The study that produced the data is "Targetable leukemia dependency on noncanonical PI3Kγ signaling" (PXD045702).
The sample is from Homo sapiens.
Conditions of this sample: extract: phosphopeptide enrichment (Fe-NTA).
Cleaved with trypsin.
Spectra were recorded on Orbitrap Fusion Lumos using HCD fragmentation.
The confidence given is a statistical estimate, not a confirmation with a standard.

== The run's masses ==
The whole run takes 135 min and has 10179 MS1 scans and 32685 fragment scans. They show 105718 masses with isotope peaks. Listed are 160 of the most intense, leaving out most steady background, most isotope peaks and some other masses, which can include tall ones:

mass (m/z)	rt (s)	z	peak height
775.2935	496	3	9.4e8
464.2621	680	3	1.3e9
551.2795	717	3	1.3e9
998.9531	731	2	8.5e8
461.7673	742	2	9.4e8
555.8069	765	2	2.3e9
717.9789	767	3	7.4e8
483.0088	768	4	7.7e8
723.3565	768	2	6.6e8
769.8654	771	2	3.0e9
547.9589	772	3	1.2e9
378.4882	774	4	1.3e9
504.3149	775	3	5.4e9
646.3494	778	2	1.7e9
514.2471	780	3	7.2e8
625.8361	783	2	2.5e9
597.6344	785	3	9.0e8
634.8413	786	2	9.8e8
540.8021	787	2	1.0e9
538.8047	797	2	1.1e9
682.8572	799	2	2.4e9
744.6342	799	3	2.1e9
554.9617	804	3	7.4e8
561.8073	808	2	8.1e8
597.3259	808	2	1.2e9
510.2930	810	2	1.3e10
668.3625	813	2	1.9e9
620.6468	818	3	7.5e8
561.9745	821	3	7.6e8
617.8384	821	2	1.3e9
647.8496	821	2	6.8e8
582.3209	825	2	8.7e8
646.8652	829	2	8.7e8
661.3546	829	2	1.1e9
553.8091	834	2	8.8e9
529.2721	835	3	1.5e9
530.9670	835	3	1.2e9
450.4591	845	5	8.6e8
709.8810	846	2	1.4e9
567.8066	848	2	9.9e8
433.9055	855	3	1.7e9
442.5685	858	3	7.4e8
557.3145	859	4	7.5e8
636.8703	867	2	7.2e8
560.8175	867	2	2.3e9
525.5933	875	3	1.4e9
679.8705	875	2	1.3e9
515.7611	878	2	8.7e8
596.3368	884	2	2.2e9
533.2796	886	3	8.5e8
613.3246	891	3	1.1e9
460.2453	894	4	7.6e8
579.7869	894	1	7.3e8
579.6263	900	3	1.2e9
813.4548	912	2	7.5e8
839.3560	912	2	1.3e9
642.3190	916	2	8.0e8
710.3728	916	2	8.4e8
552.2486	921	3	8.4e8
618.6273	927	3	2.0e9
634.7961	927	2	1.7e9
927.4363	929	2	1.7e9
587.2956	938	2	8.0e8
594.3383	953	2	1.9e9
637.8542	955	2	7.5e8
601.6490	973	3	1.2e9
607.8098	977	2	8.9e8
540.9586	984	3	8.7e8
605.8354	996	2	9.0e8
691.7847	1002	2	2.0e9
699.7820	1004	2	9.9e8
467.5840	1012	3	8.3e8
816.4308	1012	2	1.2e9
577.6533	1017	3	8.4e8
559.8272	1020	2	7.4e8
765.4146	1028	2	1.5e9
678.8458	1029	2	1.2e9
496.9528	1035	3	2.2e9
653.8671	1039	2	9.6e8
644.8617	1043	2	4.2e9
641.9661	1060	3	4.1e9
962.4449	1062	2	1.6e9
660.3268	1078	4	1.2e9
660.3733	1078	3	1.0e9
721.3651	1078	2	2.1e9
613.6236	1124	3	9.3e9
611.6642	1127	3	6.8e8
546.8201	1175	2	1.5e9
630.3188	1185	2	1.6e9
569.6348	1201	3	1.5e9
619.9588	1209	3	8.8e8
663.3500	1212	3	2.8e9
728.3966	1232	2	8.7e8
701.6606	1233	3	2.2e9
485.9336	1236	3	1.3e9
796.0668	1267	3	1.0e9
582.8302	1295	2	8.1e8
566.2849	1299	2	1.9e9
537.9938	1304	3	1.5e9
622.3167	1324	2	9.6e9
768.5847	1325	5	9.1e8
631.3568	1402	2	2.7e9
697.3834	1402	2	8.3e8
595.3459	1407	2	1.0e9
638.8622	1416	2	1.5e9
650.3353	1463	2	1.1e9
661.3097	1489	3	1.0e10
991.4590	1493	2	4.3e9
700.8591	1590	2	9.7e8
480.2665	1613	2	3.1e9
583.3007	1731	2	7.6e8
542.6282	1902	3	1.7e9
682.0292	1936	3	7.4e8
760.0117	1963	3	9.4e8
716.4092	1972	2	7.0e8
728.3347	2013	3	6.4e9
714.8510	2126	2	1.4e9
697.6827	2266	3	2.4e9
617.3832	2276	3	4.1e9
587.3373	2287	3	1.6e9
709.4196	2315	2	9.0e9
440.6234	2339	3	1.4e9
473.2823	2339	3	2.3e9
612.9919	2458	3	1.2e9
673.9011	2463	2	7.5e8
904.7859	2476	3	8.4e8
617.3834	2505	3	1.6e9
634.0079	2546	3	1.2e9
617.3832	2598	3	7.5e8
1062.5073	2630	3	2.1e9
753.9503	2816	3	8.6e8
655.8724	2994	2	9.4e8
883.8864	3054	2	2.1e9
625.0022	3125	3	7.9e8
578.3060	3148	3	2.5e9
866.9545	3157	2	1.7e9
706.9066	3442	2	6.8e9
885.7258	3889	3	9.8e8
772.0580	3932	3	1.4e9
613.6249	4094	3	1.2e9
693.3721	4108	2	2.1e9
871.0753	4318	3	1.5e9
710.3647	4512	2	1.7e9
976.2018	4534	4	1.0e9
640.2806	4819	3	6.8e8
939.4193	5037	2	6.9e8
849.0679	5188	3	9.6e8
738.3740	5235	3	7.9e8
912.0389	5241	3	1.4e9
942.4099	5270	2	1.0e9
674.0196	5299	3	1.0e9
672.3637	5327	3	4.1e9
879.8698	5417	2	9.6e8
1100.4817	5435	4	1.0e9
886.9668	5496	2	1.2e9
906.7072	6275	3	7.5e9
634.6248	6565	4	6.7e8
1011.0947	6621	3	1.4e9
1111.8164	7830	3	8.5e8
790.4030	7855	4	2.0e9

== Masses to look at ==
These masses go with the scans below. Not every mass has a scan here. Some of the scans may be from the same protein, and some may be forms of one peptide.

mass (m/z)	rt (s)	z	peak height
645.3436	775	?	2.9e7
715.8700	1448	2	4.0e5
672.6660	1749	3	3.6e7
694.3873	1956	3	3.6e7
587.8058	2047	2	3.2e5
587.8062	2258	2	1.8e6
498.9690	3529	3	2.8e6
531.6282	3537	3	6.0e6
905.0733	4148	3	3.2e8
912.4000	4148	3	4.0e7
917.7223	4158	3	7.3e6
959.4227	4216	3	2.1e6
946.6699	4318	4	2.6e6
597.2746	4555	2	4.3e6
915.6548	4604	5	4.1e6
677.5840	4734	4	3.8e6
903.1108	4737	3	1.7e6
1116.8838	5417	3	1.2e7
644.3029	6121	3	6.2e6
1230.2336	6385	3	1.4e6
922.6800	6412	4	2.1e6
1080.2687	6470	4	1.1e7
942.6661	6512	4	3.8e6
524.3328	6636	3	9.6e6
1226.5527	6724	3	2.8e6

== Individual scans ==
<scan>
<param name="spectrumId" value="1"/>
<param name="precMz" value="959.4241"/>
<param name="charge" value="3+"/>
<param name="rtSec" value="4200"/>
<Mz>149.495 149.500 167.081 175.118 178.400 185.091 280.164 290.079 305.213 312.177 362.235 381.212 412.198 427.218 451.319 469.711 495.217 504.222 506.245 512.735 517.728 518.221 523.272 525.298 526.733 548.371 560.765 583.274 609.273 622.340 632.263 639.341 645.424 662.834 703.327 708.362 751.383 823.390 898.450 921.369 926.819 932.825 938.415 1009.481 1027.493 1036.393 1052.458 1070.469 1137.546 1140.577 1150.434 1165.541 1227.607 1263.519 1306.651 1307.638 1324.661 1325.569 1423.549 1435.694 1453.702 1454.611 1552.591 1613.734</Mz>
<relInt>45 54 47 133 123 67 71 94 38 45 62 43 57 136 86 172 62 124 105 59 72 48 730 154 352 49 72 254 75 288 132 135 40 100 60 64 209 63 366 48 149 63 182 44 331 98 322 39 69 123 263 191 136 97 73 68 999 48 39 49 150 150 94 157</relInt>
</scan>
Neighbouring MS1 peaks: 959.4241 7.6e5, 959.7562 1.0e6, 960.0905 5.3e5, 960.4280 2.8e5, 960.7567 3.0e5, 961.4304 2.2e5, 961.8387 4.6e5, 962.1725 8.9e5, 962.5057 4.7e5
Top candidate: (+304.21)-GYNS(+79.97)DDNLC(+57.02)EPSLEFEVPNHR
Confidence: confident
From: Protein Daple (CCDC88C, Q9P219)
Ions assigned: 175.118: y(1)+, 312.177: y(2)+, 523.272: y(4)+, 622.340: y(5)+, 751.383: y(6)+, 898.450: y(7)+, 1027.493: y(8)+, 1140.577: y(9)+, 1227.607: y(10)+, 1324.661: y(11)+, 662.834: y(11)++, 1453.702: y(12)+, 1613.734: y(13)+, 362.235: b(1)+, 525.298: b(2)+, 639.341: b(3)+, 921.369: b(5)+, 1036.393: b(6)+, 1150.434: b(7)+, 1263.519: b(8)+, 1423.549: b(9)+, 1552.591: b(10)+, 506.245: y(4)-NH3+, 1009.481: y(8)-H2O+, 1306.651: y(11)-H2O+, 1307.638: y(11)-NH3+, 1435.694: y(12)-H2O+, 1070.469: y(18)-H3PO4++, 708.362: b(4)-H3PO4+, 823.390: b(5)-H3PO4+, 938.415: b(6)-H3PO4+, 1052.458: b(7)-H3PO4+, 1165.541: b(8)-H3PO4+, 1325.569: b(9)-H3PO4+, 1454.611: b(10)-H3PO4+, 167.081: PS-H2O internal, 185.091: PS internal, 290.079: C(+57.02)E internal, 427.218: EPSL internal, 703.327: PSLEFE internal, 305.213: whole tag

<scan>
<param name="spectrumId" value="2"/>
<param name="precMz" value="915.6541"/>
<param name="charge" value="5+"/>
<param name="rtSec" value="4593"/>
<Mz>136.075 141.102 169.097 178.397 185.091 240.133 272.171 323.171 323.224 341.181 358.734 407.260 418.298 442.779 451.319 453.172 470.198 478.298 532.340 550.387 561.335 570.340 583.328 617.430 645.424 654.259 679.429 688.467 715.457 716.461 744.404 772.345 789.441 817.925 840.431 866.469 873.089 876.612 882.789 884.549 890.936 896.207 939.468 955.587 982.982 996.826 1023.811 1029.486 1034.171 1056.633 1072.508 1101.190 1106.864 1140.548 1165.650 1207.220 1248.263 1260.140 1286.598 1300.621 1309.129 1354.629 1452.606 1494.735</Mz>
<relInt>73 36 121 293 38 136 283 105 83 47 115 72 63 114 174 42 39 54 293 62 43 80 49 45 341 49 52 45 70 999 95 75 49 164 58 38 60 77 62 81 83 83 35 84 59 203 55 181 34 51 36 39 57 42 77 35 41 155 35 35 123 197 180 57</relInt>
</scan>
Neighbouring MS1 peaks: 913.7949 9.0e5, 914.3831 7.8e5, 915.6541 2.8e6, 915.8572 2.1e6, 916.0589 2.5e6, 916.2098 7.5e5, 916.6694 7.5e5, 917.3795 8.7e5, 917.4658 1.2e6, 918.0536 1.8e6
Top candidate: unidentified

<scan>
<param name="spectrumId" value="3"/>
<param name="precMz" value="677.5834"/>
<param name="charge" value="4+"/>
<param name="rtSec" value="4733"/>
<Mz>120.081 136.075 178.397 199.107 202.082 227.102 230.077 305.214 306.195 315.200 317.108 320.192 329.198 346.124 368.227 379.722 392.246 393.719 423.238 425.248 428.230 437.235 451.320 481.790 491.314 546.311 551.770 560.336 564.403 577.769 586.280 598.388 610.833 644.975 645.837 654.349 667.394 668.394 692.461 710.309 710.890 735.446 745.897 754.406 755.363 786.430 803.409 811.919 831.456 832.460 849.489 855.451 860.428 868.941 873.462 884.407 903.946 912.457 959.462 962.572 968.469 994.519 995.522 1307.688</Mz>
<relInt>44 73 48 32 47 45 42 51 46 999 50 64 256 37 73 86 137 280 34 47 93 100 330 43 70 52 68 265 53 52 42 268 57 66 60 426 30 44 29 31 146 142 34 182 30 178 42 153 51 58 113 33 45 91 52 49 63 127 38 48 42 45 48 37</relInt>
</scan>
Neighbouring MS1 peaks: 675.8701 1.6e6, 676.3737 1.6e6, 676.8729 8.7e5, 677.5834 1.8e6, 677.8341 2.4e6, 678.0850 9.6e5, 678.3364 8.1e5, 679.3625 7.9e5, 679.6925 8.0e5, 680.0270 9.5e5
Top candidate: (+304.21)-SVS(+79.97)PESNDSISEELNHFK(+304.21)
Confidence: confident
From: E3 ubiquitin-protein ligase RNF169 (RNF169, Q8NCN4)
Ions assigned: 451.320: y(1)+, 598.388: y(2)+, 735.446: y(3)+, 368.227: y(3)++, 849.489: y(4)+, 425.248: y(4)++, 962.572: y(5)+, 481.790: y(5)++, 546.311: y(6)++, 610.833: y(7)++, 1307.688: y(8)+, 654.349: y(8)++, 710.890: y(9)++, 754.406: y(10)++, 811.919: y(11)++, 868.941: y(12)++, 912.457: y(13)++, 392.246: b(1)+, 491.314: b(2)+, 755.363: b(4)+, 884.407: b(5)+, 832.460: y(4)-NH3+, 645.837: y(8)-NH3++, 745.897: y(10)-NH3++, 803.409: y(11)-NH3++, 860.428: y(12)-NH3++, 903.946: y(13)-NH3++, 968.469: y(14)-NH3++, 560.336: b(3)-H3PO4+, 786.430: b(5)-H3PO4+, 873.462: b(6)-H3PO4+, 199.107: PE-CO internal, 202.082: SN internal, 227.102: PE internal, 230.077: ND internal, 317.108: SND internal, 346.124: SEE internal, 120.081: imm. F, 305.214: whole tag

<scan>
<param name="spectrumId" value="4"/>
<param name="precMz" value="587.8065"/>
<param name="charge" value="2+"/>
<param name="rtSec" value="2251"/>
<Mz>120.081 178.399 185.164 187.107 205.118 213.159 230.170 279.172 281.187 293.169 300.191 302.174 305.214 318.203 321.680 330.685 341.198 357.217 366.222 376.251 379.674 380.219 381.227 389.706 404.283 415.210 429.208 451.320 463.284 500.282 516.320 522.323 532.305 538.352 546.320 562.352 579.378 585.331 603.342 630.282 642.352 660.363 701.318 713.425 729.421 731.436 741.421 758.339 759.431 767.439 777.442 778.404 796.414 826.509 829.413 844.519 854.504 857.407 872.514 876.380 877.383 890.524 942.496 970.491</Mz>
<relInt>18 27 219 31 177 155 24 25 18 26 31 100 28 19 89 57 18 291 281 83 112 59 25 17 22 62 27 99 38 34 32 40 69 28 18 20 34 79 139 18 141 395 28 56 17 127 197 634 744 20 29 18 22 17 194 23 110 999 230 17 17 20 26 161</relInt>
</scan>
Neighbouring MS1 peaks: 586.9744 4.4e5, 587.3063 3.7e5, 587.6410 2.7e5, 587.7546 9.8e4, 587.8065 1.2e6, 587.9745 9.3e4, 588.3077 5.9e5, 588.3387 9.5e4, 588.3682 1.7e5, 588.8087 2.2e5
Top candidate: (+304.21)-ASS(+79.97)AGVLVS
Confidence: probable
From: Prefoldin subunit 2 (PFDN2, Q9UHV9)
Ions assigned: 205.118: y(2)+, 318.203: y(3)+, 376.251: b(1)+, 463.284: b(2)+, 630.282: b(3)+, 701.318: b(4)+, 758.339: b(5)+, 857.407: b(6)+, 970.491: b(7)+, 187.107: y(2)-H2O+, 300.191: y(3)-H2O+, 532.305: b(3)-H3PO4+, 603.342: b(4)-H3PO4+, 660.363: b(5)-H3PO4+, 759.431: b(6)-H3PO4+, 872.514: b(7)-H3PO4+, 829.413: a(6)+, 942.496: a(7)+, 185.164: VL-CO internal, 213.159: VL internal, 305.214: whole tag

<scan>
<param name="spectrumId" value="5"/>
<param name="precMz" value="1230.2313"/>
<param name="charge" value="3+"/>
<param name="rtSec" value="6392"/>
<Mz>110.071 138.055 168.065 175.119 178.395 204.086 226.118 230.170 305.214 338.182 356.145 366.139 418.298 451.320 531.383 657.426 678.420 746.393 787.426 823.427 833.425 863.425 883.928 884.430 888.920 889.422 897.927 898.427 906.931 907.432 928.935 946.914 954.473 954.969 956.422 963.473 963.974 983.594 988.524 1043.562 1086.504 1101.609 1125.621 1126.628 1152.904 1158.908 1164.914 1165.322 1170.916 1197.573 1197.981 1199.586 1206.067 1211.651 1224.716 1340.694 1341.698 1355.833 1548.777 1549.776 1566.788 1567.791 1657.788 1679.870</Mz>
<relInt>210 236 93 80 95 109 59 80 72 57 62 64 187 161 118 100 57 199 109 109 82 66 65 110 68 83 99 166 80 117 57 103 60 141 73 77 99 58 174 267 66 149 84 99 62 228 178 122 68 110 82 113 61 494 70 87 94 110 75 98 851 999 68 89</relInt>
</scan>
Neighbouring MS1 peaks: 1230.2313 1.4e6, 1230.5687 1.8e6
Top candidate: (+304.21)-LLGS(+79.97)SEDLSS(+79.97)DSESHLPEEPAPLSPQQAFR via the M+1 peak
Confidence: unlikely
Alternative assignments: (+304.21)-LLGS(+79.97)SEDLSSDS(+79.97)ESHLPEEPAPLSPQQAFR via the M+1 peak, unlikely; (+304.21)-LLGS(+79.97)SEDLSSDSES(+79.97)HLPEEPAPLSPQQAFR via the M+1 peak, unlikely; (+304.21)-LLGSS(+79.97)EDLSS(+79.97)DSESHLPEEPAPLSPQQAFR via the M+1 peak, unlikely
The fragments leave the site open.
From: TBC1 domain family member 1 (TBC1D1, Q86TI0), if the peptide is right
Ions assigned, taking the likeliest candidate: 175.119: y(1)+, 746.393: y(6)+, 833.425: y(7)+, 1043.562: y(9)+, 1211.651: y(11)+, 1340.694: y(12)+, 1566.788: y(14)+, 1679.870: y(15)+, 418.298: b(1)+, 531.383: b(2)+, 1086.504: b(7)+, 1199.586: b(8)+, 1548.777: y(14)-H2O+, 1549.776: y(14)-NH3+, 657.426: b(4)-H3PO4+, 988.524: b(7)-H3PO4+, 1101.609: b(8)-H3PO4+, 338.182: SHL internal, 356.145: PEE internal, 110.071: imm. H, 305.214: whole tag, 1341.698: y(12)+ isotope, 1567.791: y(14)+ isotope

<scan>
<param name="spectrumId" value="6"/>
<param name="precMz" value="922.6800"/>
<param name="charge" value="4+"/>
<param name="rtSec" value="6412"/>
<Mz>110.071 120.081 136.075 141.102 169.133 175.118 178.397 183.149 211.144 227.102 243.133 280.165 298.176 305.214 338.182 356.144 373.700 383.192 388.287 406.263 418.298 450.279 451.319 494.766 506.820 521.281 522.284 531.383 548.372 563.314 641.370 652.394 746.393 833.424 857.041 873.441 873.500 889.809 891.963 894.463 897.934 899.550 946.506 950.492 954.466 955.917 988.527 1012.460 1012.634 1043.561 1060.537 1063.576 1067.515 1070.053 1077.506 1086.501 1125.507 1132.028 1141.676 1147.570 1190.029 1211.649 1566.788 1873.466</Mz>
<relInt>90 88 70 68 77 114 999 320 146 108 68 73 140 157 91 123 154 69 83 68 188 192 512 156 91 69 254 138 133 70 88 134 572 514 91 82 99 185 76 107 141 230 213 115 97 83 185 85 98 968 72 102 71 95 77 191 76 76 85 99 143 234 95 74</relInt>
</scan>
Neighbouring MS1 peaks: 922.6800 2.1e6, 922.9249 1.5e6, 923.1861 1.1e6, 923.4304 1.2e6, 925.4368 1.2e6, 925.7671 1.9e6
Top candidate: (+304.21)-LLGS(+79.97)SEDLSS(+79.97)DSESHLPEEPAPLSPQQAFR
Confidence: unlikely
Alternative assignments: (+304.21)-LLGS(+79.97)SEDLS(+79.97)SDSESHLPEEPAPLSPQQAFR, unlikely; (+304.21)-LLGSS(+79.97)EDLSS(+79.97)DSESHLPEEPAPLSPQQAFR, unlikely; (+304.21)-LLGSS(+79.97)EDLS(+79.97)SDSESHLPEEPAPLSPQQAFR, unlikely
The fragments leave the site open.
From: TBC1 domain family member 1 (TBC1D1, Q86TI0), if the peptide is right
Ions assigned, taking the likeliest candidate: 175.118: y(1)+, 521.281: y(4)+, 746.393: y(6)+, 373.700: y(6)++, 833.424: y(7)+, 946.506: y(8)+, 1043.561: y(9)+, 522.284: y(9)++, 1211.649: y(11)+, 1566.788: y(14)+, 418.298: b(1)+, 531.383: b(2)+, 1086.501: b(7)+, 873.500: b(6)-H3PO4+, 988.527: b(7)-H3PO4+, 955.917: b(15)-H3PO4++, 1012.460: b(16)-H3PO4++, 1125.507: b(18)-H3PO4++, 1190.029: b(19)-H3PO4++, 183.149: LP-CO internal, 211.144: LP internal, 227.102: PE internal, 280.165: PLS-H2O internal, 298.176: PLS internal, 338.182: SHL internal, 356.144: PEE internal, 563.314: PAPLSP internal, 110.071: imm. H, 120.081: imm. F, 305.214: whole tag

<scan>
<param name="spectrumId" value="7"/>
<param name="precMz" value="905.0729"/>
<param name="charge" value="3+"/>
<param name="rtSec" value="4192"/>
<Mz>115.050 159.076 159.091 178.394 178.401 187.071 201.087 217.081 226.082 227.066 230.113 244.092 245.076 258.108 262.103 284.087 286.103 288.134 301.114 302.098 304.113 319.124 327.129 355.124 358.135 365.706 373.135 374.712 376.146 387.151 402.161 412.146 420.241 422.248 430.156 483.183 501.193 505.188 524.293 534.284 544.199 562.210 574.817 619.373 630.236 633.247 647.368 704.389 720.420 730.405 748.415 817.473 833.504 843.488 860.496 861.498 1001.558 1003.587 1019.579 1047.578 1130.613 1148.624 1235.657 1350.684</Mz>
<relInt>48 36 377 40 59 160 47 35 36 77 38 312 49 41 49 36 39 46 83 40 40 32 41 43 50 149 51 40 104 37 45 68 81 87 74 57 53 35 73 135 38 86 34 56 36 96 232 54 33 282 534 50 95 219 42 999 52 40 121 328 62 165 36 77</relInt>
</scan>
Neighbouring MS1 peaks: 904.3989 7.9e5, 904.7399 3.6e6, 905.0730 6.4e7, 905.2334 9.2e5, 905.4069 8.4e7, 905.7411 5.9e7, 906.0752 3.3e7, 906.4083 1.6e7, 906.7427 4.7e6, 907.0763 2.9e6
Top candidate: (+304.21)-DNLTLWTSDTQGDEAEAGEGGEN
Confidence: confident
From: 14-3-3 protein zeta/delta (YWHAZ, P63104)
Ions assigned: 262.103: y(2)+, 319.124: y(3)+, 376.146: y(4)+, 505.188: y(5)+, 562.210: y(6)+, 633.247: y(7)+, 420.241: b(1)+, 534.284: b(2)+, 647.368: b(3)+, 748.415: b(4)+, 861.498: b(5)+, 1047.578: b(6)+, 1148.624: b(7)+, 1235.657: b(8)+, 1350.684: b(9)+, 115.050: y(1)-H2O+, 244.092: y(2)-H2O+, 245.076: y(2)-NH3+, 301.114: y(3)-H2O+, 302.098: y(3)-NH3+, 358.135: y(4)-H2O+, 544.199: y(6)-H2O+, 730.405: b(4)-H2O+, 843.488: b(5)-H2O+, 1130.613: b(7)-H2O+, 619.373: a(3)+, 720.420: a(4)+, 833.504: a(5)+, 1019.579: a(6)+, 159.076: GE-CO internal, 187.071: GE internal, 201.087: EA internal, 217.081: DT internal, 230.113: TQ internal, 258.108: EAG internal, 286.103: TSD-H2O internal, 288.134: WT internal, 304.113: TSD internal, 373.135: GDEA internal, 387.151: EAGE internal, 402.161: DTQG internal, 430.156: QGDE internal, 159.091: imm. W

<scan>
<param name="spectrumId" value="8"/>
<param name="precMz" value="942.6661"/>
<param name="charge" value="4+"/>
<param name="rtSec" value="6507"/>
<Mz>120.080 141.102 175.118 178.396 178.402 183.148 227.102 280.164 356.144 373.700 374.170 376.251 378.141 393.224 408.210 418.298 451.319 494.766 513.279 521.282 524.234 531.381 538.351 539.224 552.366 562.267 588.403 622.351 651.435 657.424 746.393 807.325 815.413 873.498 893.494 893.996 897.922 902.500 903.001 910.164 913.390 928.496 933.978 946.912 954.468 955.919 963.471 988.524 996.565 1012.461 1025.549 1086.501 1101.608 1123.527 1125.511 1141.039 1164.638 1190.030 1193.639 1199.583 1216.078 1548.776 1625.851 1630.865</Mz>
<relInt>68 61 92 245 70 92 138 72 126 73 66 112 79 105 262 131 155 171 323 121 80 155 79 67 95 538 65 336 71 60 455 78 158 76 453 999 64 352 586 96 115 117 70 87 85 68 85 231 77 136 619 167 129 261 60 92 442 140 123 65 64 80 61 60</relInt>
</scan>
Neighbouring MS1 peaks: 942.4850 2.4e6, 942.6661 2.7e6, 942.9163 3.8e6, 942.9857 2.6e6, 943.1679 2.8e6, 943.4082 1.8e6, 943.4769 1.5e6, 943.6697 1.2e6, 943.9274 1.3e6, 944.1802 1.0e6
Top candidate: (+304.21)-LLGS(+79.97)SEDLSSDS(+79.97)ESHLPEEPAPLS(+79.97)PQQAFR
Confidence: unlikely
Alternative assignments: (+304.21)-LLGS(+79.97)SEDLSS(+79.97)DSESHLPEEPAPLS(+79.97)PQQAFR, unlikely; (+304.21)-LLGS(+79.97)SEDLSSDSES(+79.97)HLPEEPAPLS(+79.97)PQQAFR, unlikely; (+304.21)-LLGSS(+79.97)EDLSSDS(+79.97)ESHLPEEPAPLS(+79.97)PQQAFR, unlikely
The fragments leave the site open.
From: TBC1 domain family member 1 (TBC1D1, Q86TI0), if the peptide is right
Ions assigned, taking the likeliest candidate: 175.118: y(1)+, 393.224: y(3)+, 521.282: y(4)+, 746.393: y(6)+, 373.700: y(6)++, 913.390: y(7)+, 1123.527: y(9)+, 562.267: y(9)++, 418.298: b(1)+, 531.381: b(2)+, 588.403: b(3)+, 1086.501: b(7)+, 1199.583: b(8)+, 815.413: y(7)-H3PO4+, 408.210: y(7)-H3PO4++, 928.496: y(8)-H3PO4+, 1025.549: y(9)-H3PO4+, 513.279: y(9)-H3PO4++, 1193.639: y(11)-H3PO4+, 1548.776: y(14)-H3PO4+, 657.424: b(4)-H3PO4+, 873.498: b(6)-H3PO4+, 988.524: b(7)-H3PO4+, 1101.608: b(8)-H3PO4+, 955.919: b(15)-H3PO4++, 1012.461: b(16)-H3PO4++, 1125.511: b(18)-H3PO4++, 1190.030: b(19)-H3PO4++, 227.102: PE internal, 356.144: PEE internal, 378.141: PLS(+79.97) internal, 524.234: PEEPA internal, 120.080: imm. F

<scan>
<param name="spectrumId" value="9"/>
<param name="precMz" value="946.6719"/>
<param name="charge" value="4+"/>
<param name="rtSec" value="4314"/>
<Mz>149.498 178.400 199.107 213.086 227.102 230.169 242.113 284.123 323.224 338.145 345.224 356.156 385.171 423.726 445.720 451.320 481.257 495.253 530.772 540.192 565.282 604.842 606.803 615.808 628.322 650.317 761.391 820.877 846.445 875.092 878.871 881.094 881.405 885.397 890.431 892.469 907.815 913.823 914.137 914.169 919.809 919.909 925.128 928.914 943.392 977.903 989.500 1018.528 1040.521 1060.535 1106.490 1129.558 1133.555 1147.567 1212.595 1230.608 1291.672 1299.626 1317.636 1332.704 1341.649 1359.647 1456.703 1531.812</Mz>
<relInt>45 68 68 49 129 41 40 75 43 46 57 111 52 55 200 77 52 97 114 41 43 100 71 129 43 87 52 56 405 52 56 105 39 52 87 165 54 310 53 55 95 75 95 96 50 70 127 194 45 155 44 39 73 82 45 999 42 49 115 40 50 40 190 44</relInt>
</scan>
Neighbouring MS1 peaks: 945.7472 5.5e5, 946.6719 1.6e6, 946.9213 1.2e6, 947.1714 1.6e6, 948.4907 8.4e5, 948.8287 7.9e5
Top candidate: (+304.21)-DHGFEVASTS(+79.97)PEDESPGSNPEPDATPFQEGLR
Confidence: likely
Alternative assignments: (+304.21)-DHGFEVAST(+79.97)SPEDESPGSNPEPDATPFQEGLR, unlikely; (+304.21)-DHGFEVAS(+79.97)TSPEDESPGSNPEPDATPFQEGLR, unlikely
The fragments leave the site open.
From: Caspase-9 (CASP9, P55211)
Ions assigned, taking the likeliest candidate: 345.224: y(3)+, 846.445: y(7)+, 423.726: y(7)++, 1018.528: y(9)+, 1133.555: y(10)+, 1230.608: y(11)+, 615.808: y(11)++, 1359.647: y(12)+, 1456.703: y(13)+, 761.391: b(4)+, 890.431: b(5)+, 445.720: b(5)++, 989.500: b(6)+, 495.253: b(6)++, 1060.535: b(7)+, 530.772: b(7)++, 1147.567: b(8)+, 878.871: b(13)++, 943.392: b(14)++, 1212.595: y(11)-H2O+, 606.803: y(11)-H2O++, 1341.649: y(12)-H2O+, 820.877: y(15)-NH3++, 1129.558: b(8)-H2O+, 565.282: b(8)-H2O++, 1317.636: b(10)-H3PO4+, 977.903: b(15)-H2O++, 199.107: TP internal, 213.086: PD internal, 227.102: PE internal, 242.113: SPG internal, 284.123: PDA internal, 356.156: PGSN internal, 385.171: PDAT internal

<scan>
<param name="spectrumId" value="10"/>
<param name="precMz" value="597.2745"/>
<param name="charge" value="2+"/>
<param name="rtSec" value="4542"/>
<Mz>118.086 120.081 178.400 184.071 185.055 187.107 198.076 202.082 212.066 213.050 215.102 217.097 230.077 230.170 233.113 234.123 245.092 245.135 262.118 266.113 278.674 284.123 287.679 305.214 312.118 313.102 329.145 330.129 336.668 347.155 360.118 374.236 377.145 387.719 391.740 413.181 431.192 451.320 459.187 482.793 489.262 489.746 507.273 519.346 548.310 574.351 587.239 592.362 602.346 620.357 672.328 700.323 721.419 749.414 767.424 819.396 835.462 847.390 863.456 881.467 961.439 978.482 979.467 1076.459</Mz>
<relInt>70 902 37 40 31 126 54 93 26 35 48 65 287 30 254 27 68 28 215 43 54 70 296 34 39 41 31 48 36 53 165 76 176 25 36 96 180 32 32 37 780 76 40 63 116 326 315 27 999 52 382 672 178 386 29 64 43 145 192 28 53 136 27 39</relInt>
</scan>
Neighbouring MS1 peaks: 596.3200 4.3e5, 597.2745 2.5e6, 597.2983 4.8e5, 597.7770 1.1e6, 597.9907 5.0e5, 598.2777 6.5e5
Top candidate: (+304.21)-S(+79.97)DIFNDV
Confidence: confident
From: G-protein coupled receptor-associated protein LMBRD2 (LMBRD2, Q68DH5)
Ions assigned: 118.086: y(1)+, 233.113: y(2)+, 347.155: y(3)+, 587.239: b(2)+, 700.323: b(3)+, 847.390: b(4)+, 961.439: b(5)+, 1076.459: b(6)+, 215.102: y(2)-H2O+, 329.145: y(3)-H2O+, 330.129: y(3)-NH3+, 489.262: b(2)-H3PO4+, 602.346: b(3)-H3PO4+, 749.414: b(4)-H3PO4+, 863.456: b(5)-H3PO4+, 978.482: b(6)-H3PO4+, 672.328: a(3)+, 819.396: a(4)+, 202.082: ND-CO internal, 230.077: ND internal, 234.123: FN-CO internal, 262.118: FN internal, 377.145: FND internal, 120.081: imm. F, 305.214: whole tag

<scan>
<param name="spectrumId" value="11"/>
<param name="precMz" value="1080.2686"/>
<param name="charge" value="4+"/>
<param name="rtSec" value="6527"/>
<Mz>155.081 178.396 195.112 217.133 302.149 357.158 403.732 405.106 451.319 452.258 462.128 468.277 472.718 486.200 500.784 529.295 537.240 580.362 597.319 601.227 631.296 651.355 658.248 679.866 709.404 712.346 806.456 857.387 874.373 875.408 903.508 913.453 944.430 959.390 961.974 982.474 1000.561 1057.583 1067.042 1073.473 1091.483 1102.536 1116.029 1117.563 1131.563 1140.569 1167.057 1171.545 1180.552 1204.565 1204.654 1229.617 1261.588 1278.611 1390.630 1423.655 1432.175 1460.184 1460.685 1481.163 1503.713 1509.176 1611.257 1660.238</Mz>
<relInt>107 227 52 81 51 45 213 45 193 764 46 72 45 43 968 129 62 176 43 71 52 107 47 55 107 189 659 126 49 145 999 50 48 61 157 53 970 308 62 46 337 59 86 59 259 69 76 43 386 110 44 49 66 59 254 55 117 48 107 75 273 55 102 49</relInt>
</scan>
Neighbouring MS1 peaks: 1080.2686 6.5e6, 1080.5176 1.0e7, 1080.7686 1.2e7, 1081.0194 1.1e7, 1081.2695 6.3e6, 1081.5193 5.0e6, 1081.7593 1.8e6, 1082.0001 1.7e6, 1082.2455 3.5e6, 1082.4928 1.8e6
Top candidate: (+304.21)-YEDYSELGELPPRS(+79.97)PLEPVC(+57.02)EDGPFGPPPEEK(+304.21)
Confidence: confident
From: TBC1 domain family member 1 (TBC1D1, Q86TI0)
Ions assigned: 451.319: y(1)+, 580.362: y(2)+, 709.404: y(3)+, 806.456: y(4)+, 403.732: y(4)++, 903.508: y(5)+, 452.258: y(5)++, 1000.561: y(6)+, 500.784: y(6)++, 1057.583: y(7)+, 529.295: y(7)++, 1204.654: y(8)+, 651.355: y(9)++, 679.866: y(10)++, 468.277: b(1)+, 597.319: b(2)+, 712.346: b(3)+, 875.408: b(4)+, 1091.483: b(6)+, 1204.565: b(7)+, 1261.588: b(8)+, 1390.630: b(9)+, 1503.713: b(10)+, 1116.029: b(16)++, 1180.552: b(17)++, 1278.611: b(19)++, 1509.176: b(23)++, 1140.569: y(18)-H2O++, 944.430: b(5)-H2O+, 1073.473: b(6)-H2O+, 961.974: b(14)-H3PO4++, 1067.042: b(16)-H3PO4++, 1131.563: b(17)-H3PO4++, 1171.545: b(17)-H2O++, 1229.617: b(19)-H3PO4++, 1460.184: b(23)-H3PO4++, 155.081: GP internal, 195.112: PP internal, 302.149: GPF internal, 357.158: PVC(+57.02) internal, 405.106: C(+57.02)ED internal, 462.128: C(+57.02)EDG internal, 486.200: EPVC(+57.02) internal, 601.227: PVC(+57.02)ED internal, 631.296: PRS(+79.97)PL internal, 658.248: PVC(+57.02)EDG internal, 1460.685: b(23)-H3PO4++ isotope

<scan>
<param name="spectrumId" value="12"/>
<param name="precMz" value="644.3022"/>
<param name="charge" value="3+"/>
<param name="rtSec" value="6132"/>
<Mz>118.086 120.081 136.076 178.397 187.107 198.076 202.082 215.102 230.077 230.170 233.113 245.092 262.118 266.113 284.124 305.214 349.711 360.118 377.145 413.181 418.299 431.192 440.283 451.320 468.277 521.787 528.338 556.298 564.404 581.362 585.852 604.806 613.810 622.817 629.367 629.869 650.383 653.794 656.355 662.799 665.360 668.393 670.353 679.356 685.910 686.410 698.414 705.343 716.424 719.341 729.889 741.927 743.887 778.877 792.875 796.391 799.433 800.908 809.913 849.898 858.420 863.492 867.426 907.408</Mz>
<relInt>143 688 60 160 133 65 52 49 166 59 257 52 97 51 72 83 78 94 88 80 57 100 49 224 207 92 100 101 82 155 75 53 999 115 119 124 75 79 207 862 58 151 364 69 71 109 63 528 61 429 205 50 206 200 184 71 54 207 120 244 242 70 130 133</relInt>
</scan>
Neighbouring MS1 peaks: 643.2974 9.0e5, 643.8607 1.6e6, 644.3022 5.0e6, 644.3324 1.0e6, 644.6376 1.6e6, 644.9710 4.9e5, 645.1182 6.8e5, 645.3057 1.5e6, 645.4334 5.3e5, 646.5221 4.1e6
Top candidate: (+304.21)-YLSMSRS(+79.97)DIFNDV
Confidence: probable
Alternative assignments: (+304.21)-YLSMS(+79.97)RSDIFNDV, unlikely
The fragments leave the site open.
From: G-protein coupled receptor-associated protein LMBRD2 (LMBRD2, Q68DH5)
Ions assigned, taking the likeliest candidate: 118.086: y(1)+, 233.113: y(2)+, 468.277: b(1)+, 581.362: b(2)+, 668.393: b(3)+, 799.433: b(4)+, 521.787: b(6)++, 662.799: b(8)++, 719.341: b(9)++, 792.875: b(10)++, 849.898: b(11)++, 907.408: b(12)++, 215.102: y(2)-H2O+, 650.383: b(3)-H2O+, 556.298: b(7)-H3PO4++, 613.810: b(8)-H3PO4++, 653.794: b(8)-H2O++, 670.353: b(9)-H3PO4++, 743.887: b(10)-H3PO4++, 800.908: b(11)-H3PO4++, 858.420: b(12)-H3PO4++, 440.283: a(1)+, 202.082: ND-CO internal, 230.077: ND internal, 262.118: FN internal, 377.145: FND internal, 120.081: imm. F, 136.076: imm. Y, 305.214: whole tag

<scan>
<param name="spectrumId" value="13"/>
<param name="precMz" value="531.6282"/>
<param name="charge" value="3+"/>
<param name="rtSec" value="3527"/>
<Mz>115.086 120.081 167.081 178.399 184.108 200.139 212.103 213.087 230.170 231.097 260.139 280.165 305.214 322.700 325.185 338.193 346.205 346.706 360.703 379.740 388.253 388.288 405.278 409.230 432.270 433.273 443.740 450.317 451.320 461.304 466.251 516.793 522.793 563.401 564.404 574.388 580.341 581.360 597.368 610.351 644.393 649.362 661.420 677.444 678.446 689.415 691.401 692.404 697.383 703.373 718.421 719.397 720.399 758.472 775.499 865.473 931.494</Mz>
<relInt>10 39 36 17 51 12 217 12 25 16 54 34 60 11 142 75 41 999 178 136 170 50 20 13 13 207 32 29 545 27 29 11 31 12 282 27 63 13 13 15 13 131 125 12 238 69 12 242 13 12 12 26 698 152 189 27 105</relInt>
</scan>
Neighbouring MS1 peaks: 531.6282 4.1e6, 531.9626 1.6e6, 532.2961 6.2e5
Top candidate: (+304.21)-QFS(+79.97)APNLK(+304.21)
Confidence: confident
From: Isoform 3 of Kinesin-like protein KIF1B (KIF1B, O60333-3)
Ions assigned: 451.320: y(1)+, 564.404: y(2)+, 678.446: y(3)+, 775.499: y(4)+, 388.253: y(4)++, 433.273: b(1)+, 580.341: b(2)+, 661.420: y(3)-NH3+, 758.472: y(4)-NH3+, 379.740: y(4)-NH3++, 649.362: b(3)-H3PO4+, 720.399: b(4)-H3PO4+, 931.494: b(6)-H3PO4+, 405.278: a(1)+, 184.108: PN-CO internal, 212.103: PN internal, 325.185: PNL internal, 120.081: imm. F, 305.214: whole tag

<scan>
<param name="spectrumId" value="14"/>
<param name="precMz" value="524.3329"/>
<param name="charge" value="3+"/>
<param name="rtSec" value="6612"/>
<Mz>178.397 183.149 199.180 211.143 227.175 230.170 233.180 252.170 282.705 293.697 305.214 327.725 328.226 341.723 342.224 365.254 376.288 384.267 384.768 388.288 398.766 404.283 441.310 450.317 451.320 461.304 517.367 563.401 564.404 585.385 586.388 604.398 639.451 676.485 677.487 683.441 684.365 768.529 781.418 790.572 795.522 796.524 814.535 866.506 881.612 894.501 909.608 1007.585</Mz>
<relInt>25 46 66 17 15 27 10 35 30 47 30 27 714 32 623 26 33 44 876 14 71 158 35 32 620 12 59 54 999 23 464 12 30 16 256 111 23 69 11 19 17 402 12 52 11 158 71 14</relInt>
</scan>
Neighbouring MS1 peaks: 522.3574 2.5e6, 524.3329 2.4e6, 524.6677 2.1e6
Top candidate: (+304.21)-VLS(+79.97)PLIIK(+304.21)
Confidence: confident
From: E3 ubiquitin-protein ligase RNF169 (RNF169, Q8NCN4)
Ions assigned: 451.320: y(1)+, 564.404: y(2)+, 282.705: y(2)++, 677.487: y(3)+, 790.572: y(4)+, 404.283: b(1)+, 517.367: b(2)+, 684.365: b(3)+, 781.418: b(4)+, 894.501: b(5)+, 1007.585: b(6)+, 586.388: b(3)-H3PO4+, 683.441: b(4)-H3PO4+, 796.524: b(5)-H3PO4+, 909.608: b(6)-H3PO4+, 376.288: a(1)+, 866.506: a(5)+, 183.149: PL-CO internal, 199.180: LI-CO internal, 211.143: PL internal, 227.175: LI internal, 305.214: whole tag

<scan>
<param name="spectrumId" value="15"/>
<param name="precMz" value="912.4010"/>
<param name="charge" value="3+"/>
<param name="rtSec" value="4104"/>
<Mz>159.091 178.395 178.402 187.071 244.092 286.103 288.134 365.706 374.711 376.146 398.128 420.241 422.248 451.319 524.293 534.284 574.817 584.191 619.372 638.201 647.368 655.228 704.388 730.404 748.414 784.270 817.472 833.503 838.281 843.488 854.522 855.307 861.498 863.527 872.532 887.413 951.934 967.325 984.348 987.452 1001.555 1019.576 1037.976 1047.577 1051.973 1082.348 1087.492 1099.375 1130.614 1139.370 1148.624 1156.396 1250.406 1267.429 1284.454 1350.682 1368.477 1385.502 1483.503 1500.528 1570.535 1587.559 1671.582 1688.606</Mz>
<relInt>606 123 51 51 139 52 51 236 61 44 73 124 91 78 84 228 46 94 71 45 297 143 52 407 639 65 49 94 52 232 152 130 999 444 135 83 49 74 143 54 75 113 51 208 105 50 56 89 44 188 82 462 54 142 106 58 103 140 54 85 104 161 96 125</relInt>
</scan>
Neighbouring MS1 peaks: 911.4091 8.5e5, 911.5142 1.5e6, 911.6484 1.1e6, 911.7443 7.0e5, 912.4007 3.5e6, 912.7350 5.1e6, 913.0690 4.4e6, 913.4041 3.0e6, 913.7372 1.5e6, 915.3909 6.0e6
Top candidate: no reliable match

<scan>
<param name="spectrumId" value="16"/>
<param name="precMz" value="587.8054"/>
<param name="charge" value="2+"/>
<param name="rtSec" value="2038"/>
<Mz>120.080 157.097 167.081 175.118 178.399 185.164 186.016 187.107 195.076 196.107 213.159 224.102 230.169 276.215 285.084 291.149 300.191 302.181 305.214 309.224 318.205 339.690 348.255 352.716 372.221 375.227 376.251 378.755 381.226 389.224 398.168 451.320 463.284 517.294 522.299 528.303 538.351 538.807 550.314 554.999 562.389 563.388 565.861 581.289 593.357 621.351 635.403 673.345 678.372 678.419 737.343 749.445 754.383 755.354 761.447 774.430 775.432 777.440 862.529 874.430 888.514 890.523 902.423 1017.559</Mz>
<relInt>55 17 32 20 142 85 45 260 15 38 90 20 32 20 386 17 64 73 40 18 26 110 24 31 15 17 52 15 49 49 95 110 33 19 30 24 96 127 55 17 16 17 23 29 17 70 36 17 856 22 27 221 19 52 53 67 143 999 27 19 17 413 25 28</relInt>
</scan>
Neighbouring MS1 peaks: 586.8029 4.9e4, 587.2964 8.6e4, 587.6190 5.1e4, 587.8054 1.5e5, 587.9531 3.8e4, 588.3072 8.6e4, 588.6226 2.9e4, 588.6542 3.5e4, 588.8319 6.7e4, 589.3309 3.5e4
Top candidate: (+304.21)-ASSAGVLVS(+79.97)
Confidence: confident
From: Prefoldin subunit 2 (PFDN2, Q9UHV9)
Ions assigned: 186.016: y(1)+, 285.084: y(2)+, 398.168: y(3)+, 376.251: b(1)+, 463.284: b(2)+, 550.314: b(3)+, 621.351: b(4)+, 678.372: b(5)+, 777.440: b(6)+, 890.523: b(7)+, 187.107: y(2)-H3PO4+, 300.191: y(3)-H3PO4+, 348.255: a(1)+, 593.357: a(4)+, 749.445: a(6)+, 862.529: a(7)+, 157.097: GV internal, 185.164: VL-CO internal, 213.159: VL internal, 305.214: whole tag

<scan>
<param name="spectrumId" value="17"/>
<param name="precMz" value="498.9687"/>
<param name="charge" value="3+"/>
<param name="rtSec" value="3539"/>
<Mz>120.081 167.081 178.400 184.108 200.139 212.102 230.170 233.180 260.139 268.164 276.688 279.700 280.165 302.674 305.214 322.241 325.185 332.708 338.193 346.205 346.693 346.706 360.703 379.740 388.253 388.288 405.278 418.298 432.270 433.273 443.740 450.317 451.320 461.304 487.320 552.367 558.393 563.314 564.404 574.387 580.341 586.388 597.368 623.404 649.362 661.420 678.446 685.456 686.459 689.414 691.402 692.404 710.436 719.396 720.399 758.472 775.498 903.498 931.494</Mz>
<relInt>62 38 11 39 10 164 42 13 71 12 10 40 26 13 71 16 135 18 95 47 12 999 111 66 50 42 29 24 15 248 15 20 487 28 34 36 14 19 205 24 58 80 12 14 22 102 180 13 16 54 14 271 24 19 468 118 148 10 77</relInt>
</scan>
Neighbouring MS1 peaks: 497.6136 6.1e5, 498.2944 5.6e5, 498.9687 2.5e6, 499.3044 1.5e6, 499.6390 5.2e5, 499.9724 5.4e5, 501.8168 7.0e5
Relative to scan 13, this peptide measures about 97.98 Da lighter. Recurring here: that scan's b(1)+, b(2)+, y(1)+, y(2)+, y(3)+, y(4)+ and y(4)++.
Top candidate: (+304.21)-QFS(-18.01)APNLK(+304.21)
Confidence: probable
From: Isoform 3 of Kinesin-like protein KIF1B (KIF1B, O60333-3)
Ions assigned: 451.320: y(1)+, 564.404: y(2)+, 678.446: y(3)+, 775.498: y(4)+, 388.253: y(4)++, 433.273: b(1)+, 580.341: b(2)+, 649.362: b(3)+, 720.399: b(4)+, 931.494: b(6)+, 661.420: y(3)-NH3+, 758.472: y(4)-NH3+, 379.740: y(4)-NH3++, 563.314: b(2)-NH3+, 405.278: a(1)+, 692.404: a(4)+, 903.498: a(6)+, 184.108: PN-CO internal, 212.102: PN internal, 325.185: PNL internal, 120.081: imm. F, 305.214: whole tag

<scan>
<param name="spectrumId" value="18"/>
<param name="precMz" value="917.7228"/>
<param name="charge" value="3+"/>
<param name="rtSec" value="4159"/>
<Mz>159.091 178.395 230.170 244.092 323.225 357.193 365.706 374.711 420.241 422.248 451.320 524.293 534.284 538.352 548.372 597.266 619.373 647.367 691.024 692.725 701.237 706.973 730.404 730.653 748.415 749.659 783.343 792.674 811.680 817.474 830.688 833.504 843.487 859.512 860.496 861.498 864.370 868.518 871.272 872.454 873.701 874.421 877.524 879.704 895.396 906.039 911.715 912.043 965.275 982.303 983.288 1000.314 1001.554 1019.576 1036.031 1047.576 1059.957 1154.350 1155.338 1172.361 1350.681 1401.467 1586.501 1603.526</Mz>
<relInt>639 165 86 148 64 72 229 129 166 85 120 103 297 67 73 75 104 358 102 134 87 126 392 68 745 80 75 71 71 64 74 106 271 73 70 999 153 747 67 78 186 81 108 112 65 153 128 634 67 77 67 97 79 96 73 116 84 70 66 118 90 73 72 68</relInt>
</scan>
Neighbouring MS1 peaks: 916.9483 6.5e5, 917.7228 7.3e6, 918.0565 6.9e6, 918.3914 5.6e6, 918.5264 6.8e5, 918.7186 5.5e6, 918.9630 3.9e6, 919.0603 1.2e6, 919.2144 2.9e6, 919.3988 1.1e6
Top candidate: (+304.21)-DNLTLWTSDTQGDEAEAGEGGEN with a calcium ion in place of two protons (+37.947 Da) (unlocalised)
Confidence: possible
From: 14-3-3 protein zeta/delta (YWHAZ, P63104), if the peptide is right
Ions assigned: 1000.314: y(10)+, 1172.361: y(12)+, 1401.467: y(14)+, 1603.526: y(16)+, 420.241: b(1)+, 534.284: b(2)+, 647.367: b(3)+, 748.415: b(4)+, 861.498: b(5)+, 1047.576: b(6)+, 1350.681: b(9)+, 244.092: y(2)-H2O+, 982.303: y(10)-H2O+, 983.288: y(10)-NH3+, 1154.350: y(12)-H2O+, 1155.338: y(12)-NH3+, 1586.501: y(16)-NH3+, 730.404: b(4)-H2O+, 843.487: b(5)-H2O+, 619.373: a(3)+, 833.504: a(5)+, 1019.576: a(6)+, 911.715: parent-H2O+++, 912.043: parent-NH3+++, 159.091: imm. W

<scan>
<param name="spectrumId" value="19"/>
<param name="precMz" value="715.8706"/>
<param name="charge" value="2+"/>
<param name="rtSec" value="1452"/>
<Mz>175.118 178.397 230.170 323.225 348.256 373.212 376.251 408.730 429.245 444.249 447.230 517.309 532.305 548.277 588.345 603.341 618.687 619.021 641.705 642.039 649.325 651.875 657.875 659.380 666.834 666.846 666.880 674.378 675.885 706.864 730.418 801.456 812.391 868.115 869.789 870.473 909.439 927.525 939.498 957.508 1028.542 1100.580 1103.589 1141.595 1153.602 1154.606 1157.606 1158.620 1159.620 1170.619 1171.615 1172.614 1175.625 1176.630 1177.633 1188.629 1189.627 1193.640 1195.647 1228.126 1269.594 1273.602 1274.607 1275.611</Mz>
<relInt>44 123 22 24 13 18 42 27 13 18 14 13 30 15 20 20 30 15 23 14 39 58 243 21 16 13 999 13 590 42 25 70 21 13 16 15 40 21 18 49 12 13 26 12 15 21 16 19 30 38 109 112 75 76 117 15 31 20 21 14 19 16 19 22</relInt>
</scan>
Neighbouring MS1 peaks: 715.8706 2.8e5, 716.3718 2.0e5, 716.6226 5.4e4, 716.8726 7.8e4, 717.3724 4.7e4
Top candidate: (+304.21)-ASS(+79.97)AAAAAALSR
Confidence: probable
Alternative assignments: (+304.21)-AS(+79.97)SAAAAAALSR, unlikely
The fragments leave the site open.
From: E3 ubiquitin-protein ligase RNF169 (RNF169, Q8NCN4)
Ions assigned, taking the likeliest candidate: 175.118: y(1)+, 517.309: y(5)+, 588.345: y(6)+, 659.380: y(7)+, 730.418: y(8)+, 801.456: y(9)+, 376.251: b(1)+, 429.245: y(4)-NH3+, 870.473: y(10)-H3PO4+, 957.508: y(11)-H3PO4+, 532.305: b(3)-H3PO4+, 603.341: b(4)-H3PO4+, 674.378: b(5)-H3PO4+, 348.256: a(1)+, 666.880: parent-H3PO4++, 706.864: parent-H2O++

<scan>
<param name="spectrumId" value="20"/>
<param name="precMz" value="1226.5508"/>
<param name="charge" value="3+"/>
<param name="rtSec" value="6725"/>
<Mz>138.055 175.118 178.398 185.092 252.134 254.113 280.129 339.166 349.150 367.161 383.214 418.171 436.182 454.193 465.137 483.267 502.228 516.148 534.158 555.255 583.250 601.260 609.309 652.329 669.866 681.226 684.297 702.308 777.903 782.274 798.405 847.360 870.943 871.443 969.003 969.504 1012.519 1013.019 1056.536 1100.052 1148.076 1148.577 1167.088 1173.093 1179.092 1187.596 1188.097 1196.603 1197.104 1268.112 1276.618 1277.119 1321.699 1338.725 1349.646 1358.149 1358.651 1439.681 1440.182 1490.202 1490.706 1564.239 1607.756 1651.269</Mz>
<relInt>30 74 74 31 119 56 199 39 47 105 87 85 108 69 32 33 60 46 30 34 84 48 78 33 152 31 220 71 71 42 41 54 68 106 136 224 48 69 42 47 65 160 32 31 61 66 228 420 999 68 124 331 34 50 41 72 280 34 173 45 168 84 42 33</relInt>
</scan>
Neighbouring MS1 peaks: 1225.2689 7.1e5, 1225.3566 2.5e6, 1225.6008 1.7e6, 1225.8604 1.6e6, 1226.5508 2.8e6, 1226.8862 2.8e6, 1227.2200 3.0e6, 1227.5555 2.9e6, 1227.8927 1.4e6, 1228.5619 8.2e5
Top candidate: (+42.01)-AS(+79.97)PSSFTYYC(+57.02)PPSSSPVWSEPLYSLRPEHAR
Confidence: likely
Alternative assignments: (+42.01)-ASPS(+79.97)SFTYYC(+57.02)PPSSSPVWSEPLYSLRPEHAR, unlikely
The fragments leave the site open.
From: Protein farnesyltransferase subunit beta (FNTB, P49356)
Ions assigned, taking the likeliest candidate: 175.118: y(1)+, 383.214: y(3)+, 609.309: y(5)+, 483.267: y(8)++, 1338.725: y(11)+, 669.866: y(11)++, 777.903: y(13)++, 870.943: y(14)++, 969.003: y(16)++, 1012.519: y(17)++, 1148.076: y(20)++, 1196.603: y(21)++, 1276.618: y(22)++, 1358.149: y(23)++, 1439.681: y(24)++, 1490.202: y(25)++, 465.137: b(4)+, 1321.699: y(11)-NH3+, 1187.596: y(21)-H2O++, 1188.097: y(21)-NH3++, 1268.112: y(22)-NH3++, 1349.646: y(23)-NH3++, 280.129: b(3)-H3PO4+, 367.161: b(4)-H3PO4+, 454.193: b(5)-H3PO4+, 534.158: b(5)-H2O+, 601.260: b(6)-H3PO4+, 681.226: b(6)-H2O+, 702.308: b(7)-H3PO4+, 782.274: b(7)-H2O+, 502.228: VWSE internal, 871.443: y(14)++ isotope, 969.504: y(16)++ isotope, 1013.019: y(17)++ isotope, 1148.577: y(20)++ isotope, 1197.104: y(21)++ isotope, 1277.119: y(22)++ isotope

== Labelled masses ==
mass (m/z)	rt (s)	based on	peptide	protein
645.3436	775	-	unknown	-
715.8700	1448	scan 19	(+304.21)-ASS(+79.97)AAAAAALSR (site uncertain)	RNF169
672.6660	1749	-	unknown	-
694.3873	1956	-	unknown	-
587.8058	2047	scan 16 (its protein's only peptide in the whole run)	(+304.21)-ASSAGVLVS(+79.97)	PFDN2 (rests on one peptide)
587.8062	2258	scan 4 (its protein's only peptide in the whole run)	(+304.21)-ASS(+79.97)AGVLVS	PFDN2 (rests on one peptide)
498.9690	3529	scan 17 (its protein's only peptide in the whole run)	(+304.21)-QFS(-18.01)APNLK(+304.21)	KIF1B (rests on one peptide)
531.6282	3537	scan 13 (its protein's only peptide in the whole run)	(+304.21)-QFS(+79.97)APNLK(+304.21)	KIF1B (rests on one peptide)
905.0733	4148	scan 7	(+304.21)-DNLTLWTSDTQGDEAEAGEGGEN	YWHAZ
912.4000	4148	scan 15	unknown	-
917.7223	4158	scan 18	(+304.21)-DNLTLWTSDTQGDEAEAGEGGEN with a calcium ion in place of two protons (+37.947 Da) (unlocalised) (only a guess)	YWHAZ, if the peptide is right
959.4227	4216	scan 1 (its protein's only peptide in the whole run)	(+304.21)-GYNS(+79.97)DDNLC(+57.02)EPSLEFEVPNHR	CCDC88C (rests on one peptide)
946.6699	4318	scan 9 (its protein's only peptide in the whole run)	(+304.21)-DHGFEVASTS(+79.97)PEDESPGSNPEPDATPFQEGLR (site uncertain)	CASP9 (rests on one peptide)
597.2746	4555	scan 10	(+304.21)-S(+79.97)DIFNDV	LMBRD2
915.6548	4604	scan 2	unknown	-
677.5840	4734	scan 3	(+304.21)-SVS(+79.97)PESNDSISEELNHFK(+304.21)	RNF169
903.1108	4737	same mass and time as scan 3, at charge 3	(+304.21)-SVS(+79.97)PESNDSISEELNHFK(+304.21)	RNF169
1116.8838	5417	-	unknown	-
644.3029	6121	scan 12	(+304.21)-YLSMSRS(+79.97)DIFNDV (site uncertain)	LMBRD2
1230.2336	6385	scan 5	(+304.21)-LLGS(+79.97)SEDLSS(+79.97)DSESHLPEEPAPLSPQQAFR via the M+1 peak (only a guess)	TBC1D1, if the peptide is right
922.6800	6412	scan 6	(+304.21)-LLGS(+79.97)SEDLSS(+79.97)DSESHLPEEPAPLSPQQAFR (only a guess)	TBC1D1, if the peptide is right
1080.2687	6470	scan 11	(+304.21)-YEDYSELGELPPRS(+79.97)PLEPVC(+57.02)EDGPFGPPPEEK(+304.21)	TBC1D1
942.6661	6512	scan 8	(+304.21)-LLGS(+79.97)SEDLSSDS(+79.97)ESHLPEEPAPLS(+79.97)PQQAFR (only a guess)	TBC1D1, if the peptide is right
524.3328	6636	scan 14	(+304.21)-VLS(+79.97)PLIIK(+304.21)	RNF169
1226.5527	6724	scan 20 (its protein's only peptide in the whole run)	(+42.01)-AS(+79.97)PSSFTYYC(+57.02)PPSSSPVWSEPLYSLRPEHAR (site uncertain)	FNTB (rests on one peptide)

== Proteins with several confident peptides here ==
- Scans 3, 14 and 19: 3 peptides of E3 ubiquitin-protein ligase RNF169 (RNF169, Q8NCN4). These scans cover residues 10-21, 366-383 and 401-408 of its 708 residues.
- Scans 10 and 12: 2 peptides of G-protein coupled receptor-associated protein LMBRD2 (LMBRD2, Q68DH5). These scans cover residues 683-695 of its 695 residues.